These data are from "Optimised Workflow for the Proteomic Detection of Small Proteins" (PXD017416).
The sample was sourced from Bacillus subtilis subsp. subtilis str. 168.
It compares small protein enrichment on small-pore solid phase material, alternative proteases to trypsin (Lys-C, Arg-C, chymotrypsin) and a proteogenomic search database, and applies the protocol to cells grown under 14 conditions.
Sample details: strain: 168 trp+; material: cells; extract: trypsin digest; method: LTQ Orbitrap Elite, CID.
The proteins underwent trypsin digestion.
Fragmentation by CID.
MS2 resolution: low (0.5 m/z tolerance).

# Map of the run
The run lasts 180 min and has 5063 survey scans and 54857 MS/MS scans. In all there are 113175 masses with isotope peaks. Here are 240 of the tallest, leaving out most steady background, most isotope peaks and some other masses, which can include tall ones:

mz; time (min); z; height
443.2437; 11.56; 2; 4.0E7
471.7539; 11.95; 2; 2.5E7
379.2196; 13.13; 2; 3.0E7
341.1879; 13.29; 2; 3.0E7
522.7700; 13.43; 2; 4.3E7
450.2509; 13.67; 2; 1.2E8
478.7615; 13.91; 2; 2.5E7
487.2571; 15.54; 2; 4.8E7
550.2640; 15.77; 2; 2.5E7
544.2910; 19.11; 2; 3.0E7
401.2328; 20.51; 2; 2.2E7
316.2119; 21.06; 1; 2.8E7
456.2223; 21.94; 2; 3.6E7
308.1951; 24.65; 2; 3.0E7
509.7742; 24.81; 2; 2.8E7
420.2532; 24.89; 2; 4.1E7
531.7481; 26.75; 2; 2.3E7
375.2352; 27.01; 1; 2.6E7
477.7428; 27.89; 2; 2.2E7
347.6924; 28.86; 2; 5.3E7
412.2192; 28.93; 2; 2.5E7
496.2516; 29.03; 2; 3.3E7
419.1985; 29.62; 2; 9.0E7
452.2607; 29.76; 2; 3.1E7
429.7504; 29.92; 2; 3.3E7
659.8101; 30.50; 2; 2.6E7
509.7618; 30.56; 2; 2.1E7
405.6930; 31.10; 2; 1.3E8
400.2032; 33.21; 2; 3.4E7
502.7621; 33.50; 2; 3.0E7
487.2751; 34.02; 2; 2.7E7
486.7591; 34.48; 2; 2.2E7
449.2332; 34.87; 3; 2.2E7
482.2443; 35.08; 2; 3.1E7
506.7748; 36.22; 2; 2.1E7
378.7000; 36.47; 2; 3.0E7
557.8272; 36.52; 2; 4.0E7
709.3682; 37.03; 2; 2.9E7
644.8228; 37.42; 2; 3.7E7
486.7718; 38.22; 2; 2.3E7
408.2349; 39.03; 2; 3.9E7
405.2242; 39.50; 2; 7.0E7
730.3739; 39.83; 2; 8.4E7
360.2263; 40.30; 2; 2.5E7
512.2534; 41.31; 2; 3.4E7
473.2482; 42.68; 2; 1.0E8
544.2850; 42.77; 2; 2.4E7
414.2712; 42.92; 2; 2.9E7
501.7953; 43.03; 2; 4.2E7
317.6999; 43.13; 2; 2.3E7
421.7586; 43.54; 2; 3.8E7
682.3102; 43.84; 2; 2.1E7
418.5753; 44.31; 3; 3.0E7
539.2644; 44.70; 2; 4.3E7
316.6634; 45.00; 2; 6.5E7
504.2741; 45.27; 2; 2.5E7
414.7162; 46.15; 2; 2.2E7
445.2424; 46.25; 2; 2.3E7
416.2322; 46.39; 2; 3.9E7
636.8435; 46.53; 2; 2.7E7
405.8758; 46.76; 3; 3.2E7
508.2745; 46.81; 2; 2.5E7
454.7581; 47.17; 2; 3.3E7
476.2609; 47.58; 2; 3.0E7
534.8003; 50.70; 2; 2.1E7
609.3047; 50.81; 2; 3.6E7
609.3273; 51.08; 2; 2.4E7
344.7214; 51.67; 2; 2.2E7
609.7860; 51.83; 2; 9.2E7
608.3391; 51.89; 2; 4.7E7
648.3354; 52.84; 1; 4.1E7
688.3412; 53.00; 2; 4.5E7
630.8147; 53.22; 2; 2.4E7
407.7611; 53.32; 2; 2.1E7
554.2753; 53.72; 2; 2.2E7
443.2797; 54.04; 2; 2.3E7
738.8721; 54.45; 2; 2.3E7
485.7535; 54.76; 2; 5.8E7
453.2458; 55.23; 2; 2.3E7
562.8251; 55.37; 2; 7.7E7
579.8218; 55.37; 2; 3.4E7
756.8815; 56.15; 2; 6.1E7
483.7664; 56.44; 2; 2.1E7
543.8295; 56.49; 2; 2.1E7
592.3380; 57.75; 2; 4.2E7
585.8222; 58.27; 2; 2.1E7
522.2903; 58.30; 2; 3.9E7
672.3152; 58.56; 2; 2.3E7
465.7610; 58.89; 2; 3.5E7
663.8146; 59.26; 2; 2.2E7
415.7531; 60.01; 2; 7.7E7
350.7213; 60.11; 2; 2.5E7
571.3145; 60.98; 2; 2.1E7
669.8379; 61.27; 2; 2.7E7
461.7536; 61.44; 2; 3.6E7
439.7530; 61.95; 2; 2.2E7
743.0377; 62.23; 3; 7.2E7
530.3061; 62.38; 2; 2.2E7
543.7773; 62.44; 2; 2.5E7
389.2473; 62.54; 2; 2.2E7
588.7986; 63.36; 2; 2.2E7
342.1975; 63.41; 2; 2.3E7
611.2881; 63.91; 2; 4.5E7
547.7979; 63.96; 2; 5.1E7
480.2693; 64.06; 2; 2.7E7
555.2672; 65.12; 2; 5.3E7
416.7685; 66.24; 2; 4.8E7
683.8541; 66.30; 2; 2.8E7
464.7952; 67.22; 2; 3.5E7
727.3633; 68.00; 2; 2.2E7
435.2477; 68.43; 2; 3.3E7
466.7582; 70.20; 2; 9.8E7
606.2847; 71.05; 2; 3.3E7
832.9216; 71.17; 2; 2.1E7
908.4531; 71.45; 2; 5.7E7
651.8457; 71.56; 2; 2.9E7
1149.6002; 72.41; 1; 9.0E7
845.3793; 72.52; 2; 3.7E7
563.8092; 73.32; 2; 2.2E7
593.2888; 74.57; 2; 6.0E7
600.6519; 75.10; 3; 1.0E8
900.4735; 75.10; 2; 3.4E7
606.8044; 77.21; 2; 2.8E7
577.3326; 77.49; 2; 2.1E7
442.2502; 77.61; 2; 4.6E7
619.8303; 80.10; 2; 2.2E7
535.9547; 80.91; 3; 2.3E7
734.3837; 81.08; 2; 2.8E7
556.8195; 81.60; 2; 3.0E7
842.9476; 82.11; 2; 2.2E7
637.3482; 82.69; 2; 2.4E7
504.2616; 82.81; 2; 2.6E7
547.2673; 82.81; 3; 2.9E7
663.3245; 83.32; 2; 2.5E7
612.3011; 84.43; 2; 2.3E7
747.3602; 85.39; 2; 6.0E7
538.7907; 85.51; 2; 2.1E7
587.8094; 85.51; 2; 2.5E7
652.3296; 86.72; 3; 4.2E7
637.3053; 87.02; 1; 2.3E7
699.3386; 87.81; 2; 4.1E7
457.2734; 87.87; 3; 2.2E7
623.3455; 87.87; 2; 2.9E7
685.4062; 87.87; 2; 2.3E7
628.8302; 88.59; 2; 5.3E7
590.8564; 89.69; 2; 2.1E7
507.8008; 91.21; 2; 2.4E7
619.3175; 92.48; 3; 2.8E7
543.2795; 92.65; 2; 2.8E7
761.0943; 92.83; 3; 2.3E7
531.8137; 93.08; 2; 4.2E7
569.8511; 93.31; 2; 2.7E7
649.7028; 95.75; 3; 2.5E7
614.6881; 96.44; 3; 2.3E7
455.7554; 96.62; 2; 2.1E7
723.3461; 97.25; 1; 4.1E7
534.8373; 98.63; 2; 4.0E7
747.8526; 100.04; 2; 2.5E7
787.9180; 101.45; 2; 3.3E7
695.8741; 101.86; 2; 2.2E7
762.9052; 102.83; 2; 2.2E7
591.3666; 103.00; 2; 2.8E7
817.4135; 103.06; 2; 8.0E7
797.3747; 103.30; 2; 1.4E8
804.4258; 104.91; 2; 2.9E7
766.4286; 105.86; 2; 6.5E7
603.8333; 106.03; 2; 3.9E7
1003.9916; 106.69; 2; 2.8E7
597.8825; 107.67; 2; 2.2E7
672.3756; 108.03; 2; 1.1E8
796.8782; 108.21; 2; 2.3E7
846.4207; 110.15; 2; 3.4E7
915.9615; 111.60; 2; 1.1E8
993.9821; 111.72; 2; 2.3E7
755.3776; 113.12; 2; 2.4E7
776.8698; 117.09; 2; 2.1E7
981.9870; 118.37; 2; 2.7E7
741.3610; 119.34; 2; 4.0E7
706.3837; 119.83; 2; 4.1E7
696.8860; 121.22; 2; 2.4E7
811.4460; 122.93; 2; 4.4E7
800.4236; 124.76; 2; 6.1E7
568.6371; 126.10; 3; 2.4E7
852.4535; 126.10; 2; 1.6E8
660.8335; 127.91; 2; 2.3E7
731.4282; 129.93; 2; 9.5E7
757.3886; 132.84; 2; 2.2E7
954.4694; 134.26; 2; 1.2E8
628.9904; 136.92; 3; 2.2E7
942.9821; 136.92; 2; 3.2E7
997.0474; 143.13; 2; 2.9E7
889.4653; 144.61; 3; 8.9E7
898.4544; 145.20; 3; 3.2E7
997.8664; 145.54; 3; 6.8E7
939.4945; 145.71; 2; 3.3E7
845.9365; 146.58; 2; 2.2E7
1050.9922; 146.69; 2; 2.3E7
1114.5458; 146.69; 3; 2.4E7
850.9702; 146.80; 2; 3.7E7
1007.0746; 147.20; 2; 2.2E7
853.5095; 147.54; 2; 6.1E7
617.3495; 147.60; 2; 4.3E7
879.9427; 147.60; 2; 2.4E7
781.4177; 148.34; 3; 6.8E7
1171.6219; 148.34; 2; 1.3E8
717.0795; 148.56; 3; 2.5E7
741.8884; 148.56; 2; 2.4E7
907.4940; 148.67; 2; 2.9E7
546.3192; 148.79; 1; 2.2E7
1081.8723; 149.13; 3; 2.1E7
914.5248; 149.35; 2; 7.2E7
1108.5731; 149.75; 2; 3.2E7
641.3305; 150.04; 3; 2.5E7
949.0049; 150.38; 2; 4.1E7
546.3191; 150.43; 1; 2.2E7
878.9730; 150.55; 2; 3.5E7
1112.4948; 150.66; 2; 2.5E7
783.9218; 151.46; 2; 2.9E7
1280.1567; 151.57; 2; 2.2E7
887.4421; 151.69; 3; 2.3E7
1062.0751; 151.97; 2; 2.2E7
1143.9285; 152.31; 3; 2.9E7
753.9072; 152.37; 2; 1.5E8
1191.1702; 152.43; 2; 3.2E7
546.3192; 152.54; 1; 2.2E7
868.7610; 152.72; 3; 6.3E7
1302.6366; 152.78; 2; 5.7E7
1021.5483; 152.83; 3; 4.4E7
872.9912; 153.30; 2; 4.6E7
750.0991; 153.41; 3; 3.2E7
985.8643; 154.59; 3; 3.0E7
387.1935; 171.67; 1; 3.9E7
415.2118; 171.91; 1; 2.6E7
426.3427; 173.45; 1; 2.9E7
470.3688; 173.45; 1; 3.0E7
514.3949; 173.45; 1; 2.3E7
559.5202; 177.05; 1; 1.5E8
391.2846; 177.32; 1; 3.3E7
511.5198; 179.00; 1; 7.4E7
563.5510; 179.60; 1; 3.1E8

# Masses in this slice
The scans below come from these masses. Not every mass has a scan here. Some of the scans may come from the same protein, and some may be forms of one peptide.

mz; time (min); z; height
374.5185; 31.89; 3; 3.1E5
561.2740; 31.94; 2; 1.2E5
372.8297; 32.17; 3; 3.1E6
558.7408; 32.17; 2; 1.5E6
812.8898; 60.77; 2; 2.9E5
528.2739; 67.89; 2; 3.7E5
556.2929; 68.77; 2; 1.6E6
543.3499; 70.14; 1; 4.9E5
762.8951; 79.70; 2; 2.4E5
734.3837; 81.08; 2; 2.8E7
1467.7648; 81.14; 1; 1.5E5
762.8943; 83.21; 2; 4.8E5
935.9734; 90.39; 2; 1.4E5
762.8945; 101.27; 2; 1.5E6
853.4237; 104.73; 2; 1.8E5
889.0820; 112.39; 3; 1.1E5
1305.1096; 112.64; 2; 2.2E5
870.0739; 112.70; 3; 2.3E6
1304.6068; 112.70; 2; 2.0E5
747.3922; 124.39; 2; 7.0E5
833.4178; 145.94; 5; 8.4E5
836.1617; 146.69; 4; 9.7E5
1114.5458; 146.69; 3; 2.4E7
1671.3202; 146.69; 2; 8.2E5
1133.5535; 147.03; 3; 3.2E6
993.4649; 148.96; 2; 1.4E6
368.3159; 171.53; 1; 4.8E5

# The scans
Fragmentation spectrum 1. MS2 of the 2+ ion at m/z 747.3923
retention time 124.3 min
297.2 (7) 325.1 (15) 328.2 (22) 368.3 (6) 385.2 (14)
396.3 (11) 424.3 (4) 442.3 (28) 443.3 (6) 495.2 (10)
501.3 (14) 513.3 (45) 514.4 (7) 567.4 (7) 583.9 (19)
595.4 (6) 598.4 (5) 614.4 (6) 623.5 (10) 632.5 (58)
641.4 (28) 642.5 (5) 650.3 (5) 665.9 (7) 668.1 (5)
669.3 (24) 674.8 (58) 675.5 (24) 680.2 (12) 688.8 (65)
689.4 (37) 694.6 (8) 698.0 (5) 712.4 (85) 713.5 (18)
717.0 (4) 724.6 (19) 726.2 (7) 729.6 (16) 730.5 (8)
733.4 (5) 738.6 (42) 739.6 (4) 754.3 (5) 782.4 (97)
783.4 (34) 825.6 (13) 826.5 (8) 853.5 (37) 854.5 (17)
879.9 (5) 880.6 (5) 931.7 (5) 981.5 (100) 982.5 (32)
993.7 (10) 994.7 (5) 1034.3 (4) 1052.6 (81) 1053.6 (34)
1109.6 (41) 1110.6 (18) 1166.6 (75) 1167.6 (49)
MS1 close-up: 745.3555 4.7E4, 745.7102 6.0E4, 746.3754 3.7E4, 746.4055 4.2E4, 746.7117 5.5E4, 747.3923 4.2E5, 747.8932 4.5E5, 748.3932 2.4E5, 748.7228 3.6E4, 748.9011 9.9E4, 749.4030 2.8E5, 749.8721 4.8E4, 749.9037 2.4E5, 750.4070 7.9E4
Sequence: [Delta:H(2)C(2)]-FAHTDAIAQAGGPLV
Confidence: likely
Source protein: Phosphoenolpyruvate carboxykinase (ATP) (pckA, P54418), if the peptide is right
Fragment matches:
- 328.2: y3
- 368.3: y4-NH3
- 385.2: y4
- 424.3: y5-H2O
- 442.3: y5
- 443.3: y5 M+1
- 495.2: y6-H2O
- 513.3: y6
- 514.4: y6 M+1
- 583.9: b12^2
- 632.5: b13^2
- 641.4: y7
- 642.5: y7 M+1
- 669.3: b6
- 712.4: y8
- 713.5: y8 M+1
- 738.6: prec-H2O^2
- 754.3: a7
- 782.4: b7
- 783.4: b7 M+1
- 825.6: y9
- 826.5: y9 M+1
- 853.5: b8
- 854.5: b8 M+1
- 981.5: b9
- 982.5: b9 M+1
- 993.7: y11-H2O
- 994.7: y11-H2O M+1
- 1052.6: b10
- 1053.6: b10 M+1
- 1109.6: b11
- 1110.6: b11 M+1
- 1166.6: b12
- 1167.6: b12 M+1

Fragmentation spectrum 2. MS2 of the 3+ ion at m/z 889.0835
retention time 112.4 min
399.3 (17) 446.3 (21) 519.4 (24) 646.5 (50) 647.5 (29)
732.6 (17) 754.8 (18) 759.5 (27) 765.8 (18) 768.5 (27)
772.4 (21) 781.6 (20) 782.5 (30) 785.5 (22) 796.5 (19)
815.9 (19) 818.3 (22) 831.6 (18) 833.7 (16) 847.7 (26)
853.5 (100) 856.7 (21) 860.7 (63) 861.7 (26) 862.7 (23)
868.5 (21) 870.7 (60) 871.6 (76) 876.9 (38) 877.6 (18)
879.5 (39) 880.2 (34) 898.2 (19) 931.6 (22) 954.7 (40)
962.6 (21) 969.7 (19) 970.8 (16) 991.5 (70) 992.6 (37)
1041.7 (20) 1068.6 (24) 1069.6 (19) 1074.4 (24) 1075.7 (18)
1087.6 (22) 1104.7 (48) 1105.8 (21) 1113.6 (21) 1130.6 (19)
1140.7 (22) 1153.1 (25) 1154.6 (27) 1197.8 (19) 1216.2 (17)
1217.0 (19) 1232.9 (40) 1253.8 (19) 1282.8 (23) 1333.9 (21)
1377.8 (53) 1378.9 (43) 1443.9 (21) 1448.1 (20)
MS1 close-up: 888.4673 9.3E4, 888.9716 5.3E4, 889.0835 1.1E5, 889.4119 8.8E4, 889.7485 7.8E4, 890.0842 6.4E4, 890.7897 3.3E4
Sequence: [Carbamidomethyl]-IDEHGADVFLVNTGWTGGGYGTGER
Confidence: long shot
Lower-ranked matches: IDEH[Carbamidomethyl]GADVFLVNTGWTGGGYGTGER (long shot)
The fragments leave the site open.
Source protein: Phosphoenolpyruvate carboxykinase (ATP) (pckA, P54418), if the peptide is right
Fragment matches for the leading candidate:
- 519.4: y5
- 796.5: y8
- 847.7: b15-H2O^2
- 853.5: y9
- 856.7: b15^2
- 898.2: b16-H2O^2
- 954.7: y10
- 1041.7: b9
- 1074.4: b20^2
- 1140.7: y11
- 1153.1: b22^2
- 1154.6: b10
- 1197.8: y12
- 1253.8: b11

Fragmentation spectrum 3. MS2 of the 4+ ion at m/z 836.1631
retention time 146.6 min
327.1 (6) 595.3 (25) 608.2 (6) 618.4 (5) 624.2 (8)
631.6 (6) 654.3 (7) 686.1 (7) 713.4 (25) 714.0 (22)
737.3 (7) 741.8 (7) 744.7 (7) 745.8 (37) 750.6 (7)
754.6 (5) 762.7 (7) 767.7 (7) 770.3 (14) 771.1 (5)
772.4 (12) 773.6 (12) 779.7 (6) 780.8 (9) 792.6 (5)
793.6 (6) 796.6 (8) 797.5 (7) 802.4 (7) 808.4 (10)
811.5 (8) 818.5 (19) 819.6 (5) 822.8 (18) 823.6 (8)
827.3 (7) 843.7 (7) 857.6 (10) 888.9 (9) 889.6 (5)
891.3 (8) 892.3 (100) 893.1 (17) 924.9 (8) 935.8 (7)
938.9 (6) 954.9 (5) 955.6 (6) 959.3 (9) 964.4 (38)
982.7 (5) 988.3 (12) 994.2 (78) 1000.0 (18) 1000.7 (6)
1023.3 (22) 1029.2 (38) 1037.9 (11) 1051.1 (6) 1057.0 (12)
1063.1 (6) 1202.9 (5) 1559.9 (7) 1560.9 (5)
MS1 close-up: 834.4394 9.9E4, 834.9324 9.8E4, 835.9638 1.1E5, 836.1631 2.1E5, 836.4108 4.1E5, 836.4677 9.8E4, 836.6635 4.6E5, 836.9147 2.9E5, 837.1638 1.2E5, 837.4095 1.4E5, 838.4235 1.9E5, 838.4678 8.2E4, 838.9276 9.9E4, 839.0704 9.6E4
Sequence: GVTSPETTFSTC[Carbamidomethyl]FGSPFLPLPAHVYAEMLGK
Confidence: near certain
Source protein: Phosphoenolpyruvate carboxykinase (ATP) (pckA, P54418)
Fragment matches:
- 327.1: b4-H2O
- 595.3: y16^3
- 624.2: y17^3
- 654.3: b7-H2O
- 713.4: y13^2
- 745.8: y20^3
- 770.3: y14^2
- 773.6: b8 or y21-NH3^3
- 780.8: b15^2
- 808.4: y22^3
- 811.5: y7
- 843.7: y15^2
- 892.3: y16^2
- 935.8: y17^2
- 959.3: b18^2
- 964.4: y18^2
- 1000.0: y27^3
- 1029.2: y28^3
- 1037.9: y19^2

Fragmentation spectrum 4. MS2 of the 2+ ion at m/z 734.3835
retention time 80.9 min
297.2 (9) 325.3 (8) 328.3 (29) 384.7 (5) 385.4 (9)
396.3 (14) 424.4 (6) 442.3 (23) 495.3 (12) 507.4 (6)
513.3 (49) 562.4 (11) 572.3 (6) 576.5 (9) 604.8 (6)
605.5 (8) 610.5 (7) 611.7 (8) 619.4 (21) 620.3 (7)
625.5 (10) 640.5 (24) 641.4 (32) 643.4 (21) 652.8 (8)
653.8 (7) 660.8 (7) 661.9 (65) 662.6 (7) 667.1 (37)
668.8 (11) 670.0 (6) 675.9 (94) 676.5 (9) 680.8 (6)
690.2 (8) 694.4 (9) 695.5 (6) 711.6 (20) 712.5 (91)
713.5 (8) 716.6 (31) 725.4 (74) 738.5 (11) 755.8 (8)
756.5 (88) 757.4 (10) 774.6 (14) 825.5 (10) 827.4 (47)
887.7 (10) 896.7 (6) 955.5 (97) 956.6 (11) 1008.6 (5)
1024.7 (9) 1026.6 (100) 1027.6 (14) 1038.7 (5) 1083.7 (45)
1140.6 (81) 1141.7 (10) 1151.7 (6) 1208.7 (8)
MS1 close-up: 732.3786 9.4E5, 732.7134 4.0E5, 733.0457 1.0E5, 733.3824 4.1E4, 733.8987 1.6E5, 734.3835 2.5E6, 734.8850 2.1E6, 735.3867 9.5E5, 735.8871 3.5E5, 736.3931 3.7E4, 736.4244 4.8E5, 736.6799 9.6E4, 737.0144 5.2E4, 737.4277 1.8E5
Sequence: FAHTDAIAQAGGPLV
Confidence: near certain
Source protein: Phosphoenolpyruvate carboxykinase (ATP) (pckA, P54418)
Fragment matches:
- 328.3: y3 or a3
- 385.4: y4
- 424.4: y5-H2O
- 442.3: y5
- 495.3: y6-H2O
- 513.3: y6
- 572.3: b5
- 619.4: b13^2
- 625.5: y13^2
- 641.4: y7
- 643.4: b6
- 675.9: b14^2
- 712.5: y8
- 713.5: y8 M+1
- 725.4: prec-H2O^2
- 738.5: b7-H2O
- 756.5: b7
- 757.4: b7 M+1
- 825.5: y9
- 827.4: b8
- 955.5: b9
- 956.6: b9 M+1
- 1008.6: b10-H2O
- 1026.6: b10
- 1027.6: b10 M+1
- 1083.7: b11
- 1140.6: b12
- 1141.7: b12 M+1

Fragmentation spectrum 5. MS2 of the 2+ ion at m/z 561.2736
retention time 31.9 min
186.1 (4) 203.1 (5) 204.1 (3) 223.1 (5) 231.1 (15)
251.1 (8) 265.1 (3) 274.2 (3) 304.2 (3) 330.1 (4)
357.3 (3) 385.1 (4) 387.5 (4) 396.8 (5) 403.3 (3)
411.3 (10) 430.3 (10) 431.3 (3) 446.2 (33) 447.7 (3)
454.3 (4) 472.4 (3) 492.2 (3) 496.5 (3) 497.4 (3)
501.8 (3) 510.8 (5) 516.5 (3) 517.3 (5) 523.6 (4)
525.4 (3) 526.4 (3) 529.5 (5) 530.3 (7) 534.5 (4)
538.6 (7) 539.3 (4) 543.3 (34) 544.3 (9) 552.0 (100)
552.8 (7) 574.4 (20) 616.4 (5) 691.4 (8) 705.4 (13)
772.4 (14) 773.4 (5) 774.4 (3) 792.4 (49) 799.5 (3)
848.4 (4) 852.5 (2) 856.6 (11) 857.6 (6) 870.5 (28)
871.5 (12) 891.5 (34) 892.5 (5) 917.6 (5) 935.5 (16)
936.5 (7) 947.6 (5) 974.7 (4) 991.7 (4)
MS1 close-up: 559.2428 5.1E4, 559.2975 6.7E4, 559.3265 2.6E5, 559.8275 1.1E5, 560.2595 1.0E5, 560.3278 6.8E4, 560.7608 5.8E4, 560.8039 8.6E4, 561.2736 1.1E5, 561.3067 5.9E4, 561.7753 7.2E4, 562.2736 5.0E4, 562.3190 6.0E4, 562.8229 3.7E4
Sequence: TEVSMYHVR
Confidence: near certain
Source protein: Heme-degrading monooxygenase HmoA (hmoA, O31534)
Fragment matches:
- 203.1: a2
- 231.1: b2
- 274.2: y2
- 330.1: b3
- 411.3: y3
- 446.2: y7^2
- 510.8: y8^2
- 530.3: b5-H2O
- 552.0: prec-H2O^2
- 574.4: y4
- 705.4: y5
- 792.4: y6
- 848.4: b7
- 891.5: y7
- 892.5: y7 M+1
- 947.6: b8

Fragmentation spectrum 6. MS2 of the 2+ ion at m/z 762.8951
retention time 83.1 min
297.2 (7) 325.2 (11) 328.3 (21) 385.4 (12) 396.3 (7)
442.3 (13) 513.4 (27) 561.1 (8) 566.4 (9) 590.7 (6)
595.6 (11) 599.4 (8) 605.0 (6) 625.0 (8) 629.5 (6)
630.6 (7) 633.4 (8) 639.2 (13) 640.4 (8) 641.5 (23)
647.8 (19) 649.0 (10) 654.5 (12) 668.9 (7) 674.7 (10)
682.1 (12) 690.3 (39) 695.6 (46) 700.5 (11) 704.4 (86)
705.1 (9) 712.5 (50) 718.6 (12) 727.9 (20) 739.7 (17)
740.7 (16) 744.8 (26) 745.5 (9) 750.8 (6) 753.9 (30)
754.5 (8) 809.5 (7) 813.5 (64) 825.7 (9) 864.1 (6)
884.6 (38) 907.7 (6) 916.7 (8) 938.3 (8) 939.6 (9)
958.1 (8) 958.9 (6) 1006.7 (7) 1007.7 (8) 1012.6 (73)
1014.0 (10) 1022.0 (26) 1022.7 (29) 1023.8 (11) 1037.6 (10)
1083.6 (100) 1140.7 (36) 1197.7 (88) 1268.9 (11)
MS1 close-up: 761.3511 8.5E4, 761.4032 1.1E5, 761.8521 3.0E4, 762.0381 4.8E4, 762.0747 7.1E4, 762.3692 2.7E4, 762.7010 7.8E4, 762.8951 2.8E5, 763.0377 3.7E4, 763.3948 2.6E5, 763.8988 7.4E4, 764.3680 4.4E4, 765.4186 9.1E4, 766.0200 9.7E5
Against scan 4, the neutral mass is about 57.02 Da heavier. Shared peaks include that scan's y4, y5, y6, y7, y8 and y9. Moved by the same mass: that scan's b5 to 629.5, b6 to 700.5, b7 to 813.5, b8 to 884.6, b9 to 1012.6.
Sequence: [Carbamidomethyl]-FAHTDAIAQAGGPLV
Confidence: toss-up
Lower-ranked matches: FAH[Carbamidomethyl]TDAIAQAGGPLV (long shot)
The fragments leave the site open.
Source protein: Phosphoenolpyruvate carboxykinase (ATP) (pckA, P54418), if the peptide is right
Fragment matches for the leading candidate:
- 328.3: y3
- 385.4: y4
- 396.3: b3-NH3
- 442.3: y5
- 513.4: y6
- 599.4: b12^2
- 629.5: b5
- 641.5: y7
- 700.5: b6
- 704.4: b14^2
- 712.5: y8
- 753.9: prec-H2O^2
- 813.5: b7
- 825.7: y9
- 884.6: b8
- 1012.6: b9
- 1083.6: b10
- 1140.7: b11
- 1197.7: b12

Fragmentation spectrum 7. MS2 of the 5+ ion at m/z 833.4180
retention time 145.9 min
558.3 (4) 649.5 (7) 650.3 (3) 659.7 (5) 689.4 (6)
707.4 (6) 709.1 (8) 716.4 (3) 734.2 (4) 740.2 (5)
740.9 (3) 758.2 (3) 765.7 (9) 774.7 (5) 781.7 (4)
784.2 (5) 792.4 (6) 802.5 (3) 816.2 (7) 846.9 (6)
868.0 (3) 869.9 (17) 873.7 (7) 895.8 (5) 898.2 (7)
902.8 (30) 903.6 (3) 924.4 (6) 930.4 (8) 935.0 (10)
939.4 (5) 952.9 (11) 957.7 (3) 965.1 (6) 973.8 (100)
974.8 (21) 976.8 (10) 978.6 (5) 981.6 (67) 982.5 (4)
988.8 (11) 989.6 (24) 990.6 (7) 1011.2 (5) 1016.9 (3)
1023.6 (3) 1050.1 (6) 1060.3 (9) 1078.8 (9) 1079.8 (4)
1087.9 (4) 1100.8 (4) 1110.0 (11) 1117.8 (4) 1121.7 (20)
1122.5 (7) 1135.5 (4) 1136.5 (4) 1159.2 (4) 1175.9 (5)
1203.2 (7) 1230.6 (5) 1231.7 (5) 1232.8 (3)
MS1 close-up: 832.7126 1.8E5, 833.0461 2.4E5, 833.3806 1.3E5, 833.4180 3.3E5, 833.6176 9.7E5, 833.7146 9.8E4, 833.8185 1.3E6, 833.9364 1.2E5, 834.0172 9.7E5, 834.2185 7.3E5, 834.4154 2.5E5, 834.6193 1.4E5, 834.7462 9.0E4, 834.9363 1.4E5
Sequence: LEDAEMITDDIFGLHIPAHVPGVPDHILQPENTWTNK
Confidence: very likely
Source protein: Phosphoenolpyruvate carboxykinase (ATP) (pckA, P54418)
Fragment matches:
- 558.3: b5
- 649.5: y5
- 650.3: y5 M+1
- 689.4: b6
- 802.5: b7
- 989.6: y8
- 990.6: y8 M+1
- 1060.3: b19^2
- 1110.0: b20^2
- 1230.6: y10
- 1231.7: y10 M+1

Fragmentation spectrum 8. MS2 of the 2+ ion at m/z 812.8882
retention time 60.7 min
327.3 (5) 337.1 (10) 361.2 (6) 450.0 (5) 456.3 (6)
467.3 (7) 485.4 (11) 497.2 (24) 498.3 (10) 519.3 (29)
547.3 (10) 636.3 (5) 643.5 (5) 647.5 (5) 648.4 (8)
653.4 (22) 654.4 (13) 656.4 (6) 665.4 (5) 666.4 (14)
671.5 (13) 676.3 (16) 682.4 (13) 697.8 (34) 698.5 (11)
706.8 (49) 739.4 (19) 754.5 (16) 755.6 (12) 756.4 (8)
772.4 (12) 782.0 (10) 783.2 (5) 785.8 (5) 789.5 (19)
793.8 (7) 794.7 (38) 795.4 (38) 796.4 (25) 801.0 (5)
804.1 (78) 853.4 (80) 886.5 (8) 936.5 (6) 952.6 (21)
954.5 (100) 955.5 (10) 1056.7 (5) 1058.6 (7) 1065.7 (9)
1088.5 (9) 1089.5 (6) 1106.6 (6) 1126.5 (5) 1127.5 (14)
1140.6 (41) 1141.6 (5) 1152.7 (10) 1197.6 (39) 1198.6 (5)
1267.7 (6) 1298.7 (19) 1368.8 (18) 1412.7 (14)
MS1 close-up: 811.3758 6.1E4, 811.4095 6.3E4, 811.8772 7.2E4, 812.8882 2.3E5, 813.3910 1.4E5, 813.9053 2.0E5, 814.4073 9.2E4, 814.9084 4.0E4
Sequence: LVNTGWTGGGYGTGER
Confidence: near certain
Source protein: Phosphoenolpyruvate carboxykinase (ATP) (pckA, P54418)
Fragment matches:
- 327.3: b3
- 361.2: y3
- 467.3: b5-H2O
- 485.4: b5
- 519.3: y5
- 643.5: a6
- 653.4: b6-H2O
- 665.4: y6-NH3
- 671.5: b6
- 682.4: y6
- 697.8: y14-H2O^2
- 706.8: y14^2
- 739.4: y7
- 754.5: b7-H2O
- 772.4: b7
- 796.4: y8
- 804.1: prec-H2O^2
- 853.4: y9
- 886.5: b9
- 936.5: y10-H2O
- 954.5: y10
- 955.5: y10 M+1
- 1088.5: b11-H2O
- 1106.6: b11
- 1140.6: y11
- 1141.6: y11 M+1
- 1197.6: y12
- 1198.6: y12 M+1
- 1298.7: y13
- 1412.7: y14

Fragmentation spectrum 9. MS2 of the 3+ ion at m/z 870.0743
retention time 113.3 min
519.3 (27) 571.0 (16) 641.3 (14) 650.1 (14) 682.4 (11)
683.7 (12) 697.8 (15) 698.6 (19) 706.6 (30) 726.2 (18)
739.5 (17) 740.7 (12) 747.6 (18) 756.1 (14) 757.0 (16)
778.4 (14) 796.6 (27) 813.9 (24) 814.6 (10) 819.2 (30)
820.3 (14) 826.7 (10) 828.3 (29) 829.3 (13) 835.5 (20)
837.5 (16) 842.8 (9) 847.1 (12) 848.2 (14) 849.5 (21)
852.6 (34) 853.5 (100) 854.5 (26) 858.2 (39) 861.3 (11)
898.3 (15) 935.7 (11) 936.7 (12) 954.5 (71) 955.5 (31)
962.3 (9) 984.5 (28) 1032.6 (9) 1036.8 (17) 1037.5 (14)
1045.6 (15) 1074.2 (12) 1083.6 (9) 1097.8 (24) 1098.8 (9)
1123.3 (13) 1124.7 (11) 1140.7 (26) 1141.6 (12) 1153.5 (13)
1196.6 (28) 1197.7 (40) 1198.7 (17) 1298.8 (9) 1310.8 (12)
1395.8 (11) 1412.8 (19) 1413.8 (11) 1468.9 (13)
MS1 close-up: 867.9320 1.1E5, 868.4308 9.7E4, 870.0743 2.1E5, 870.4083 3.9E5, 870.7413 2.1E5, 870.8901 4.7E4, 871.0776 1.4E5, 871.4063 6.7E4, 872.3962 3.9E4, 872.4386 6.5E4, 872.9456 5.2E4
Relative to scan 8, this peptide measures about 983.44 Da heavier. The peaks in common include scan 8's y7, y8, y9, y10, y11, y12, y13 and y14. Moved by the same mass: that scan's b3 to 1310.8 (b12 here), b5 to 1468.9 (b14 here).
Sequence: IDEHGADVFLVNTGWTGGGYGTGER
Confidence: near certain
Source protein: Phosphoenolpyruvate carboxykinase (ATP) (pckA, P54418)
Fragment matches:
- 519.3: y5
- 571.0: y11^2
- 650.1: y13^2
- 682.4: y6
- 706.6: b13^2
- 739.5: y7
- 778.4: y8-H2O
- 796.6: y8
- 828.3: b15^2
- 835.5: y9-H2O
- 837.5: b8
- 853.5: y9
- 854.5: y9 M+1
- 935.7: b18^2
- 954.5: y10
- 955.5: y10 M+1
- 984.5: b9
- 1045.6: b20^2
- 1074.2: b21^2
- 1097.8: b10
- 1098.8: b10 M+1
- 1124.7: b22^2
- 1140.7: y11
- 1141.6: y11 M+1
- 1196.6: b11
- 1197.7: y12
- 1198.7: y12 M+1
- 1298.8: y13
- 1310.8: b12
- 1412.8: y14
- 1413.8: y14 M+1
- 1468.9: b14

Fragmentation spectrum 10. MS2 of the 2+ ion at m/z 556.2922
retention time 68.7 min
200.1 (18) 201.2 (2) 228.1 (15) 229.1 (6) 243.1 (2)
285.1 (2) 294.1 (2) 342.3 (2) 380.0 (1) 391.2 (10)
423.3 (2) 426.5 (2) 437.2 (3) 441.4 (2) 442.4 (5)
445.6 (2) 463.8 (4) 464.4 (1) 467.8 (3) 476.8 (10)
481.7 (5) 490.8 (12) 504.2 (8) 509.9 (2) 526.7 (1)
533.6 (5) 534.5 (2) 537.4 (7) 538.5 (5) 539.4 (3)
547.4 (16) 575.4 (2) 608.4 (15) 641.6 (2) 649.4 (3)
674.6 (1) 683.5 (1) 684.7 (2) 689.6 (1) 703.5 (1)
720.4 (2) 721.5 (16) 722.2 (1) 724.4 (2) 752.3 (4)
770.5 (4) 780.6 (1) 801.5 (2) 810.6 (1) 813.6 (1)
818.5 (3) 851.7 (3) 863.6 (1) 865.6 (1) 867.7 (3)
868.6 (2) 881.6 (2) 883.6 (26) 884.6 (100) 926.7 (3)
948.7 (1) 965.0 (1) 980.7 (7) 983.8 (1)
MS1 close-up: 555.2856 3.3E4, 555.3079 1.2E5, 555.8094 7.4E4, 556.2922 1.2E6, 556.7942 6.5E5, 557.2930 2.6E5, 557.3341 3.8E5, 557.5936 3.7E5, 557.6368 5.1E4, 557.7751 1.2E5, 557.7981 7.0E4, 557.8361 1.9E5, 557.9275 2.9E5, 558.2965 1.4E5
Sequence: [Carbamidomethyl]-AVYLANEFK
Confidence: likely
Source protein: Phosphoenolpyruvate carboxykinase (ATP) (pckA, P54418), if the peptide is right
Fragment matches:
- 200.1: a2
- 228.1: b2
- 294.1: y2
- 391.2: b3
- 504.2: b4
- 537.4: y4
- 547.4: prec-H2O^2
- 575.4: b5
- 608.4: y5
- 721.5: y6
- 818.5: b7
- 884.6: y7

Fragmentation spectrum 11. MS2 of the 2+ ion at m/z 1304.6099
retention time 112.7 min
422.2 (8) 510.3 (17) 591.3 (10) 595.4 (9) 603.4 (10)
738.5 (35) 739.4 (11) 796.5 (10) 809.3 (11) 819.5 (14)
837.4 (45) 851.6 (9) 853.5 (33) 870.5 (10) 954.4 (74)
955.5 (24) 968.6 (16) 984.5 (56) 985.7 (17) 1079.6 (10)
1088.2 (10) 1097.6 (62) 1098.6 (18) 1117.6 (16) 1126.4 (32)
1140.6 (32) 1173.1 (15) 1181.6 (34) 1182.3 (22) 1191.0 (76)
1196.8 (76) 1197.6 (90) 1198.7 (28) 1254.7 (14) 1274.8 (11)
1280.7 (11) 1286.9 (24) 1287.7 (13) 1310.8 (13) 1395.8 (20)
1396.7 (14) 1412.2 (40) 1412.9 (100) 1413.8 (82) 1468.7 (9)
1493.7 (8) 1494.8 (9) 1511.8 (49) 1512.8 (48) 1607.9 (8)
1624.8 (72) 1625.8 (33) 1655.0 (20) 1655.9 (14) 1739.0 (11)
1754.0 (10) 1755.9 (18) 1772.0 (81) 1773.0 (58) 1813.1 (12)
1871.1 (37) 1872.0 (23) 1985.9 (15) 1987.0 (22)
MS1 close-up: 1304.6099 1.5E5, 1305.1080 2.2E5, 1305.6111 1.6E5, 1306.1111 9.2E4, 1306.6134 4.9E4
Same neutral mass as scan 9, at another charge. The peaks in common include scan 9's b12, b14, y8, y9, y10, y11, y12 and y14.
Sequence: IDEHGADVFLVNTGWTGGGYGTGER
Confidence: near certain
Source protein: Phosphoenolpyruvate carboxykinase (ATP) (pckA, P54418)
Fragment matches:
- 595.4: a6
- 738.5: b7
- 796.5: y8
- 819.5: b8-H2O
- 837.4: b8
- 853.5: y9
- 954.4: y10
- 955.5: y10 M+1
- 984.5: b9
- 985.7: b9 M+1
- 1079.6: b10-H2O
- 1097.6: b10
- 1098.6: b10 M+1
- 1126.4: y22^2
- 1140.6: y11
- 1191.0: y23^2
- 1196.8: b11
- 1197.6: y12
- 1198.7: y12 M+1
- 1280.7: y13-H2O
- 1310.8: b12
- 1412.9: y14
- 1413.8: y14 M+1
- 1468.7: b14
- 1493.7: y15-H2O
- 1494.8: y15-NH3
- 1511.8: y15
- 1512.8: y15 M+1
- 1607.9: y16-NH3
- 1624.8: y16
- 1625.8: y16 M+1
- 1655.0: b15
- 1655.9: b15 M+1
- 1739.0: b16-NH3
- 1755.9: b16
- 1772.0: y17
- 1773.0: y17 M+1
- 1813.1: b17
- 1871.1: y18
- 1872.0: y18 M+1
- 1985.9: y19
- 1987.0: y19 M+1

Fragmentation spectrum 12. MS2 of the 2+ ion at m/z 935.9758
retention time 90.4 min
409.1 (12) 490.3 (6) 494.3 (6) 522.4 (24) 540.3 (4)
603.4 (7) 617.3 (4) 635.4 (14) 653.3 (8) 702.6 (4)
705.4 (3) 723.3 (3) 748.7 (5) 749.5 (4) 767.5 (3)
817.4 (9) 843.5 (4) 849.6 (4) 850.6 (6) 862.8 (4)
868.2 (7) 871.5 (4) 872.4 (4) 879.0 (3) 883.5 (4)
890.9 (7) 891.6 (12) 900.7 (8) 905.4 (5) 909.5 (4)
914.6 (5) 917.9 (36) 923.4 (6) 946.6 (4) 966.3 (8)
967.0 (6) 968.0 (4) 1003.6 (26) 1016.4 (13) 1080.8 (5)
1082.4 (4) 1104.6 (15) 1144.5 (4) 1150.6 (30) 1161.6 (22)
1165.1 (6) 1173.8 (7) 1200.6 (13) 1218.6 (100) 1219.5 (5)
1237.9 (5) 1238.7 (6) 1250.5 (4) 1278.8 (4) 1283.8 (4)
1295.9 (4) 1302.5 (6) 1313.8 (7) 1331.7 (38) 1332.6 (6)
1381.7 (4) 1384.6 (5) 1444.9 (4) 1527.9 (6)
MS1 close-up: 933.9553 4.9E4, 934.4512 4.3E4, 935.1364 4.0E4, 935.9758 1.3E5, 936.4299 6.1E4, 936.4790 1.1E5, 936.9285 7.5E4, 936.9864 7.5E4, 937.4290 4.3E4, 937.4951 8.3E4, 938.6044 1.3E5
Sequence: EPAEIIGGTGEDVLNGTAK
Confidence: near certain
Source protein: Uncharacterized protein YbbK (ybbK, Q45584)
Fragment matches:
- 409.1: b4-H2O
- 490.3: y5
- 522.4: b5-H2O
- 540.3: b5
- 603.4: y6
- 635.4: b6-H2O
- 653.3: b6
- 767.5: b8
- 817.4: y8
- 850.6: b9-H2O
- 871.5: y18^2
- 946.6: y9
- 1003.6: y10
- 1104.6: y11
- 1144.5: y12-NH3
- 1161.6: y12
- 1200.6: y13-H2O
- 1218.6: y13
- 1219.5: y13 M+1
- 1250.5: b13-H2O
- 1313.8: y14-H2O
- 1331.7: y14
- 1332.6: y14 M+1
- 1381.7: b14
- 1444.9: y15

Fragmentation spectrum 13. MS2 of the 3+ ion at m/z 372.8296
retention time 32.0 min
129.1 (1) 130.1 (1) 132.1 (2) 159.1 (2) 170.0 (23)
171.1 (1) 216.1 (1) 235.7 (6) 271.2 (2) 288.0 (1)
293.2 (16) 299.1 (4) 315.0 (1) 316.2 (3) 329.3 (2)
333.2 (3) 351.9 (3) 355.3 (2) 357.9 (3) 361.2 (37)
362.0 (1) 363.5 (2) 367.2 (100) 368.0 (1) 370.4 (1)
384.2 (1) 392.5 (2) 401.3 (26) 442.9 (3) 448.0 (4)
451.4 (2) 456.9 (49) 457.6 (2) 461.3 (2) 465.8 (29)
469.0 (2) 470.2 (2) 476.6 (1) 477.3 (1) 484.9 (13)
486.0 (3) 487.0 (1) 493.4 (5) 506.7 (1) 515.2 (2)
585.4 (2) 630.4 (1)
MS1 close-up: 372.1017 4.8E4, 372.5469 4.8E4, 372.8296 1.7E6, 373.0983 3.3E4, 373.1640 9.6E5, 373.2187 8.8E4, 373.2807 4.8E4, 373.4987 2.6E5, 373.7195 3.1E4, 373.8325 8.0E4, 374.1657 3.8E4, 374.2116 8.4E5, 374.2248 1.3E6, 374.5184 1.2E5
Sequence: WESEDHWK
Confidence: near certain
Source protein: Heme-degrading monooxygenase HmoA (hmoA, O31534)
Fragment matches:
- 235.7: y3^2
- 293.2: y4^2
- 333.2: y2
- 357.9: y5^2
- 367.2: prec-H2O^3
- 401.3: y6^2
- 456.9: y7-H2O^2
- 465.8: y7^2

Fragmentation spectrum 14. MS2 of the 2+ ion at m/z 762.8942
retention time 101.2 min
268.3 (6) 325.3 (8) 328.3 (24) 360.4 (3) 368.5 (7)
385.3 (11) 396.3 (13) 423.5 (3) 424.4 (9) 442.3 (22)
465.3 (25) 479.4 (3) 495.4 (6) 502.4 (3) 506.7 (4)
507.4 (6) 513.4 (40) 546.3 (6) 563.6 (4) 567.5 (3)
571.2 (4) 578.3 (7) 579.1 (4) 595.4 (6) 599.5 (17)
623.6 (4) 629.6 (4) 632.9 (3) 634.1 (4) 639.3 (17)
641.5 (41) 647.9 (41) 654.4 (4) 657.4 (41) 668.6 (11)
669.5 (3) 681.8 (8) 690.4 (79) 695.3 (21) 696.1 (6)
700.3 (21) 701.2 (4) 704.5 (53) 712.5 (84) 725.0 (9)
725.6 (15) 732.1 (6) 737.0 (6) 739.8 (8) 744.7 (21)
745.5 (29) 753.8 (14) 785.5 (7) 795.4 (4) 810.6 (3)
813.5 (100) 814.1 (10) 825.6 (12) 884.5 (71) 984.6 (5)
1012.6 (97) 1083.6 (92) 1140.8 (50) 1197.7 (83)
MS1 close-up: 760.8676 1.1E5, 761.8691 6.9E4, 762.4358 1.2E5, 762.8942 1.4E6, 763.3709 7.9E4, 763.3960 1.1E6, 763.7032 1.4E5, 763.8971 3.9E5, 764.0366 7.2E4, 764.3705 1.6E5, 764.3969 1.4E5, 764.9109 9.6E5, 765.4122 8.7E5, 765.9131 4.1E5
Sequence: [Carbamidomethyl]-FAHTDAIAQAGGPLV
Confidence: long shot
Lower-ranked matches: FAH[Carbamidomethyl]TDAIAQAGGPLV (long shot); FAHTD[Carbamidomethyl]AIAQAGGPLV (long shot)
The fragments leave the site open.
Source protein: Phosphoenolpyruvate carboxykinase (ATP) (pckA, P54418), if the peptide is right
Fragment matches for the leading candidate:
- 328.3: y3
- 385.3: y4
- 396.3: b3-NH3
- 424.4: y5-H2O
- 442.3: y5
- 495.4: y6-H2O
- 513.4: y6
- 599.5: b12^2
- 641.5: y7
- 647.9: b13^2
- 700.3: b6
- 701.2: b6 M+1
- 704.5: b14^2
- 712.5: y8
- 753.8: prec-H2O^2
- 785.5: a7
- 795.4: b7-H2O
- 813.5: b7
- 825.6: y9
- 884.5: b8
- 984.6: a9
- 1012.6: b9
- 1083.6: b10
- 1140.8: b11
- 1197.7: b12

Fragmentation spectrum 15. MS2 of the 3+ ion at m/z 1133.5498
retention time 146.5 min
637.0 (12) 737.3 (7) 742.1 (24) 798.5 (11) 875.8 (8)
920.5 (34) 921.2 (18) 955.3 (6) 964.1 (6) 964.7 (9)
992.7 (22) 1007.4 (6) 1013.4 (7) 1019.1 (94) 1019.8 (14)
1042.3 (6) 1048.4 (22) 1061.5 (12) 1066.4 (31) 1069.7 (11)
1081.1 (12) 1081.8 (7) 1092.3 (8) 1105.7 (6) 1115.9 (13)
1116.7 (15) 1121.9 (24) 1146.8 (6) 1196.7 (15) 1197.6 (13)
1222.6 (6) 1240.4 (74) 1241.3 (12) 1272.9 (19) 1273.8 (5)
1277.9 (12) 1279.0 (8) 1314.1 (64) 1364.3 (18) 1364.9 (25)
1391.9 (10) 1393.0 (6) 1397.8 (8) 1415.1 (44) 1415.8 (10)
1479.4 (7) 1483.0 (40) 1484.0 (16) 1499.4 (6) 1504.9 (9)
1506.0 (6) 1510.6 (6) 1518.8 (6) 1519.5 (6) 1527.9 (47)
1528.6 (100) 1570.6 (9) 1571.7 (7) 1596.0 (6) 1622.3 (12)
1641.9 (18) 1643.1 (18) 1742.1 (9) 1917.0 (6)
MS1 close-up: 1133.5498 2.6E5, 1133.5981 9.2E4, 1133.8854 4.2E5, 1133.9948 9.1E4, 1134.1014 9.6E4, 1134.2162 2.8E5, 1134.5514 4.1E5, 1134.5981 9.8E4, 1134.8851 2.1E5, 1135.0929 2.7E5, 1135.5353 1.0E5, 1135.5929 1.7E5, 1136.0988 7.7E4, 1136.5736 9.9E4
Sequence: GVTSPETTFSTC[Carbamidomethyl]FGSPFLPLPAH[Carbamidomethyl]VYAEMLGK
Confidence: long shot
Lower-ranked matches: GVTSPETTFSTC[Carbamidomethyl]FGSPFLPLPAHVYAE[Carbamidomethyl]MLGK (long shot); GVTSPETTFSTC[Carbamidomethyl]FGSPFLPLPAHVYAEM[Carbamidomethyl]LGK (long shot)
The fragments leave the site open.
Source protein: Phosphoenolpyruvate carboxykinase (ATP) (pckA, P54418), if the peptide is right
Fragment matches for the leading candidate:
- 637.0: y11^2
- 742.1: y13^2
- 798.5: y14^2 or y21^3
- 920.5: b9 or y16^2
- 955.3: y17-H2O^2
- 964.1: y17^2
- 992.7: y18^2
- 1019.1: y27^3
- 1066.4: y19^2
- 1081.8: y29^3
- 1196.7: y21^2
- 1240.4: y22^2
- 1272.9: y11
- 1273.8: y11 M+1
- 1314.1: y23^2
- 1364.3: y24^2
- 1397.8: b13-H2O
- 1415.1: y25^2
- 1415.8: b13
- 1479.4: y26^2
- 1483.0: y13
- 1484.0: y13 M+1
- 1518.8: y27-H2O^2
- 1527.9: y27^2
- 1596.0: y14
- 1917.0: b18

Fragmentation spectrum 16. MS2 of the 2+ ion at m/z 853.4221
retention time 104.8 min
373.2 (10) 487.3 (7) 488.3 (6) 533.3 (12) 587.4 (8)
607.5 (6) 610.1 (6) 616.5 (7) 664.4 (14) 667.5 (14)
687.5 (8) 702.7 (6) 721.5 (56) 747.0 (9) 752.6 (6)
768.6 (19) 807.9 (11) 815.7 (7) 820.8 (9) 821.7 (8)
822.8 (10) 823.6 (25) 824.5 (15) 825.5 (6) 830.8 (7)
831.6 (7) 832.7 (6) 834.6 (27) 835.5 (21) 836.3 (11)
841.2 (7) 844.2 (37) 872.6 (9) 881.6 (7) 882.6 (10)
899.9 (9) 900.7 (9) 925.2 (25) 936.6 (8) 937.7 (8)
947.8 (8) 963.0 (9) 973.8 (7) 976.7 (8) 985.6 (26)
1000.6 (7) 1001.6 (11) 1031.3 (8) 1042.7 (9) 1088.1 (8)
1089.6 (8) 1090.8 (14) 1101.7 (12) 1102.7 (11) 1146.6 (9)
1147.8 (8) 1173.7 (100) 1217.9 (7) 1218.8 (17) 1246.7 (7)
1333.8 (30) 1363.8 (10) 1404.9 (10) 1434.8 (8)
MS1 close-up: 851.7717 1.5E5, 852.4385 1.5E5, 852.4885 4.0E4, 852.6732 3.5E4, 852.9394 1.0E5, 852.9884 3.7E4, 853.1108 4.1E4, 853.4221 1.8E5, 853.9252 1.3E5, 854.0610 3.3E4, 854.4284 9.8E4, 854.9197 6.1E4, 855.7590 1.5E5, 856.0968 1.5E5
Sequence: AVMAC[Carbamidomethyl]PELLGGFSTPR
Confidence: near certain
Source protein: Uncharacterized protein YbbK (ybbK, Q45584)
Fragment matches:
- 373.2: b4 or y3
- 533.3: b5
- 587.4: y11^2
- 607.5: y5
- 664.4: y6
- 667.5: y12^2
- 721.5: y7
- 768.6: y14^2
- 834.6: y8
- 844.2: prec-H2O^2
- 872.6: b8
- 947.8: y9
- 985.6: b9
- 1042.7: b10
- 1173.7: y11
- 1246.7: b12
- 1333.8: y12
- 1404.9: y13
- 1434.8: b14

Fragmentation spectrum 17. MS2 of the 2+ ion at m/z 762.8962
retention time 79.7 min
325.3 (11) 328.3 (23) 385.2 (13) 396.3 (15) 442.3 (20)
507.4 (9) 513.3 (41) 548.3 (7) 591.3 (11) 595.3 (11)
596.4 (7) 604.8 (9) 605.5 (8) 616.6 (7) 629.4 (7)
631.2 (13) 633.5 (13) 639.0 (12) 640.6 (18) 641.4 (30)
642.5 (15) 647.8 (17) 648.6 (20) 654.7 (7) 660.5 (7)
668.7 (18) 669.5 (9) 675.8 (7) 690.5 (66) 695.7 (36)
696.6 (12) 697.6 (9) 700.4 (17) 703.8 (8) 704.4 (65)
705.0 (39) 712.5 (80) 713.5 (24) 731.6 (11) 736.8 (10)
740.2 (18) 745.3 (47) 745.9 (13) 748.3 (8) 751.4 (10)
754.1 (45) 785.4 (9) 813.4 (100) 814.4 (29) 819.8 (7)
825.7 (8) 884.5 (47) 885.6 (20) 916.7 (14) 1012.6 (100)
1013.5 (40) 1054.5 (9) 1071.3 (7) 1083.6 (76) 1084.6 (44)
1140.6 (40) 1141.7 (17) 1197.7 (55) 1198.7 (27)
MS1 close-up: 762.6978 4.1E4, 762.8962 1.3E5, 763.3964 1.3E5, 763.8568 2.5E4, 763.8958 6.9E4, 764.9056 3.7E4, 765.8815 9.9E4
Relative to scan 4, the neutral mass is about 57.03 Da heavier. The peaks in common include scan 4's y5, y6, y7, y8 and y9. Shifted by that mass: that scan's b5 to 629.4, b6 to 700.4, b7 to 813.4, b8 to 884.5, b9 to 1012.6.
Sequence: [Carbamidomethyl]-FAHTDAIAQAGGPLV
Confidence: toss-up
Lower-ranked matches: FAH[Carbamidomethyl]TDAIAQAGGPLV (long shot)
The fragments leave the site open.
Source protein: Phosphoenolpyruvate carboxykinase (ATP) (pckA, P54418), if the peptide is right
Fragment matches for the leading candidate:
- 328.3: y3
- 385.2: a3 or y4
- 442.3: y5
- 513.3: y6
- 616.6: y13-H2O^2
- 629.4: b5
- 641.4: y7
- 642.5: y7 M+1
- 700.4: b6
- 704.4: b14^2
- 712.5: y8
- 713.5: y8 M+1
- 754.1: prec-H2O^2
- 785.4: a7
- 813.4: b7
- 814.4: b7 M+1
- 825.7: y9
- 884.5: b8
- 885.6: b8 M+1
- 1012.6: b9
- 1013.5: b9 M+1
- 1083.6: b10
- 1084.6: b10 M+1
- 1140.6: b11
- 1141.7: b11 M+1
- 1197.7: b12
- 1198.7: b12 M+1

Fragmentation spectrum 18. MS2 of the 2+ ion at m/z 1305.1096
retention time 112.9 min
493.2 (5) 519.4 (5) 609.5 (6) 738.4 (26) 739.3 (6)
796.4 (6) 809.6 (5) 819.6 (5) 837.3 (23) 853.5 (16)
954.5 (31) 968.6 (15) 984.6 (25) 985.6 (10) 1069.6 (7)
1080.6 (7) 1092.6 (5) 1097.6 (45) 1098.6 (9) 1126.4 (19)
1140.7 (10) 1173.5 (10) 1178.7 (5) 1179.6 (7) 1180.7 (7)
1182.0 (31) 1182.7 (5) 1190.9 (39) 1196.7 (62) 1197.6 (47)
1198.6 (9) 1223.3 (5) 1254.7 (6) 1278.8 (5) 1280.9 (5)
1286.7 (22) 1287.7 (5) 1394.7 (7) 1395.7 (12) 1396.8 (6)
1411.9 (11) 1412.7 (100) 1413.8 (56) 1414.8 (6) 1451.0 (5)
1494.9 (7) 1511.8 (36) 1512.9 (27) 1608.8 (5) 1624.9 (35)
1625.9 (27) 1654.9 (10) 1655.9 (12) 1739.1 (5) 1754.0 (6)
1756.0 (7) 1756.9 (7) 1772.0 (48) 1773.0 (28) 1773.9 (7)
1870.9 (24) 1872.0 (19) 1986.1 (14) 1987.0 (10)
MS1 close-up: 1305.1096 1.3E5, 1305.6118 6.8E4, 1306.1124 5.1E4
Sequence: IDEHGADVFLVNTGWTGGGYGTGER as its M+1 isotope
Confidence: near certain
Source protein: Phosphoenolpyruvate carboxykinase (ATP) (pckA, P54418)
Fragment matches:
- 519.4: y5
- 738.4: b7
- 796.4: y8
- 809.6: a8
- 837.3: b8
- 853.5: y9
- 954.5: y10
- 984.6: b9
- 985.6: b9 M+1
- 1069.6: a10
- 1080.6: b10-NH3
- 1097.6: b10
- 1098.6: b10 M+1
- 1126.4: y22^2
- 1140.7: y11
- 1178.7: b11-H2O
- 1179.6: y12-H2O
- 1180.7: y12-NH3
- 1190.9: y23^2
- 1196.7: b11
- 1197.6: y12
- 1198.6: y12 M+1
- 1395.7: y14-NH3
- 1396.8: y14-NH3 M+1
- 1411.9: b13
- 1412.7: y14
- 1413.8: y14 M+1
- 1494.9: y15-NH3
- 1511.8: y15
- 1512.9: y15 M+1
- 1624.9: y16
- 1625.9: y16 M+1
- 1654.9: b15
- 1655.9: b15 M+1
- 1754.0: y17-H2O
- 1756.0: b16
- 1756.9: b16 M+1
- 1772.0: y17
- 1773.0: y17 M+1
- 1870.9: y18
- 1872.0: y18 M+1
- 1986.1: y19
- 1987.0: y19 M+1

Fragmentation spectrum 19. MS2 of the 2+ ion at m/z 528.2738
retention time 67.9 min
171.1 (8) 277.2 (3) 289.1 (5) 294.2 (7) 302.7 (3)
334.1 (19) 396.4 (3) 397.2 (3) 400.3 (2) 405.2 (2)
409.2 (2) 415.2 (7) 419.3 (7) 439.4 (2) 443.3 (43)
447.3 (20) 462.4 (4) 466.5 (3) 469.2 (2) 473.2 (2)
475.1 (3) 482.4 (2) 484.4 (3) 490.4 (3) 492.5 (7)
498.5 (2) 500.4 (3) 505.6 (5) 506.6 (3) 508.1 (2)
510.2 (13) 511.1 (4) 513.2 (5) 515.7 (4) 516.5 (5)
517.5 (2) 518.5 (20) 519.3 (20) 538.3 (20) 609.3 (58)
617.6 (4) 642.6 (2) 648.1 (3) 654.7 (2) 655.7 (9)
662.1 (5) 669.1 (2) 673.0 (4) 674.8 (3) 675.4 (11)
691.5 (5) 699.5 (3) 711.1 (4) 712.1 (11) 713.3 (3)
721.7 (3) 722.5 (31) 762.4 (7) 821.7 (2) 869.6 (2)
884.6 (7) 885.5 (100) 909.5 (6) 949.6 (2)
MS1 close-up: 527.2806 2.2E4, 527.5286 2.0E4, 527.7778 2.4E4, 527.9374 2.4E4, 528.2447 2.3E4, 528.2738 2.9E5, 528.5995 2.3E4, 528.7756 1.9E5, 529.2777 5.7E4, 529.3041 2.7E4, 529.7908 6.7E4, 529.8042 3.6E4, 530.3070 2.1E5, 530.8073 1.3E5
Sequence: AVYLAN[Deamidated]EFK
Confidence: near certain
Source protein: Phosphoenolpyruvate carboxykinase (ATP) (pckA, P54418)
Fragment matches:
- 171.1: b2
- 277.2: y2-NH3
- 294.2: y2
- 334.1: b3
- 405.2: y3-H2O
- 443.3: y7^2
- 447.3: b4
- 490.4: a5
- 500.4: b5-H2O
- 518.5: b5
- 538.3: y4
- 609.3: y5
- 722.5: y6
- 762.4: b7
- 885.5: y7
- 909.5: b8

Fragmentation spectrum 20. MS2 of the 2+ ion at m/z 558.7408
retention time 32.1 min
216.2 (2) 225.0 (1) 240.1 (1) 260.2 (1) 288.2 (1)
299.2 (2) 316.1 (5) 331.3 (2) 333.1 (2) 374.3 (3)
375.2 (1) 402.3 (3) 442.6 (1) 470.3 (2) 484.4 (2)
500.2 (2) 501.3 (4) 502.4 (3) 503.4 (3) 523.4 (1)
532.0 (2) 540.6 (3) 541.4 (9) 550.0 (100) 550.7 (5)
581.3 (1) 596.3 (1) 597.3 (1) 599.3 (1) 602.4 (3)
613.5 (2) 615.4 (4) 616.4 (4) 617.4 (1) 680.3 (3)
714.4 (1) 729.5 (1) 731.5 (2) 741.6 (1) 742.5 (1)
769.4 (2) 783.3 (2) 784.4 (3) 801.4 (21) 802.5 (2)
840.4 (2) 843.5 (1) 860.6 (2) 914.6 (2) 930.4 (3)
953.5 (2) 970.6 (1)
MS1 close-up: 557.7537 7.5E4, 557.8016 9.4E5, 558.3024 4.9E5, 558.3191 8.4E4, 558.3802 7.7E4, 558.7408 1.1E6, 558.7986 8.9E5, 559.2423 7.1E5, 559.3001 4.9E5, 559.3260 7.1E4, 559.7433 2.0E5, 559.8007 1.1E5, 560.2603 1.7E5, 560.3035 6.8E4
Sequence: WESEDHWK
Confidence: near certain
Source protein: Heme-degrading monooxygenase HmoA (hmoA, O31534)
Fragment matches:
- 550.0: prec-H2O^2
- 801.4: y6
- 802.5: y6 M+1
- 930.4: y7

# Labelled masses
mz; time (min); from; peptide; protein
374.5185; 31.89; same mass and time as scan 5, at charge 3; TEVSMYHVR; hmoA
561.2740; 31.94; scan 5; TEVSMYHVR; hmoA
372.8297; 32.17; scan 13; WESEDHWK; hmoA
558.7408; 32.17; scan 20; WESEDHWK; hmoA
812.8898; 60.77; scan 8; LVNTGWTGGGYGTGER; pckA
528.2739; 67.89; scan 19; AVYLAN[Deamidated]EFK; pckA
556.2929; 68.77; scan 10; [Carbamidomethyl]-AVYLANEFK (uncertain); pckA, if the peptide is right
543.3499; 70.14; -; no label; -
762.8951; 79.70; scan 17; [Carbamidomethyl]-FAHTDAIAQAGGPLV (uncertain); pckA, if the peptide is right
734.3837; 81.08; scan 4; FAHTDAIAQAGGPLV; pckA
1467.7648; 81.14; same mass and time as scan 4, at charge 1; FAHTDAIAQAGGPLV; pckA
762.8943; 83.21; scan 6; [Carbamidomethyl]-FAHTDAIAQAGGPLV (uncertain); pckA, if the peptide is right
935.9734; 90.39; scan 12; EPAEIIGGTGEDVLNGTAK; ybbK
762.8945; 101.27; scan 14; [Carbamidomethyl]-FAHTDAIAQAGGPLV (only a guess); pckA, if the peptide is right
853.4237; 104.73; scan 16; AVMAC[Carbamidomethyl]PELLGGFSTPR; ybbK
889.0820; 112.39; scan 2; [Carbamidomethyl]-IDEHGADVFLVNTGWTGGGYGTGER (only a guess); pckA, if the peptide is right
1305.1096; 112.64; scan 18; IDEHGADVFLVNTGWTGGGYGTGER as its M+1 isotope; pckA
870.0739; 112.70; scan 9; IDEHGADVFLVNTGWTGGGYGTGER; pckA
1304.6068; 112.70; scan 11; IDEHGADVFLVNTGWTGGGYGTGER; pckA
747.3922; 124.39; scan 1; [Delta:H(2)C(2)]-FAHTDAIAQAGGPLV (uncertain); pckA, if the peptide is right
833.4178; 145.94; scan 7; LEDAEMITDDIFGLHIPAHVPGVPDHILQPENTWTNK; pckA
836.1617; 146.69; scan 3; GVTSPETTFSTC[Carbamidomethyl]FGSPFLPLPAHVYAEMLGK; pckA
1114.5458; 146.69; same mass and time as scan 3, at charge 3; GVTSPETTFSTC[Carbamidomethyl]FGSPFLPLPAHVYAEMLGK; pckA
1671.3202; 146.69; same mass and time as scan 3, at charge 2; GVTSPETTFSTC[Carbamidomethyl]FGSPFLPLPAHVYAEMLGK; pckA
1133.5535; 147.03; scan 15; GVTSPETTFSTC[Carbamidomethyl]FGSPFLPLPAH[Carbamidomethyl]VYAEMLGK (only a guess); pckA, if the peptide is right
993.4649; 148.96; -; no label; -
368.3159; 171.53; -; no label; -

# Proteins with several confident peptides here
- Scans 3, 4, 7, 8, 9, 11, 18 and 19: 6 peptides of Phosphoenolpyruvate carboxykinase (ATP) (pckA, P54418). These scans cover residues 382-412, 414-438, 456-492, 499-507 and 513-527 of its 527 residues. Scans 1, 2, 6, 10, 14, 15 and 17 may belong here too.
- Scans 5, 13 and 20: 2 peptides of Heme-degrading monooxygenase HmoA (hmoA, O31534). These scans cover residues 57-64 and 91-99 of its 108 residues.
- Scans 12 and 16: 2 peptides of Uncharacterized protein YbbK (ybbK, Q45584). These scans cover residues 34-68 of its 151 residues.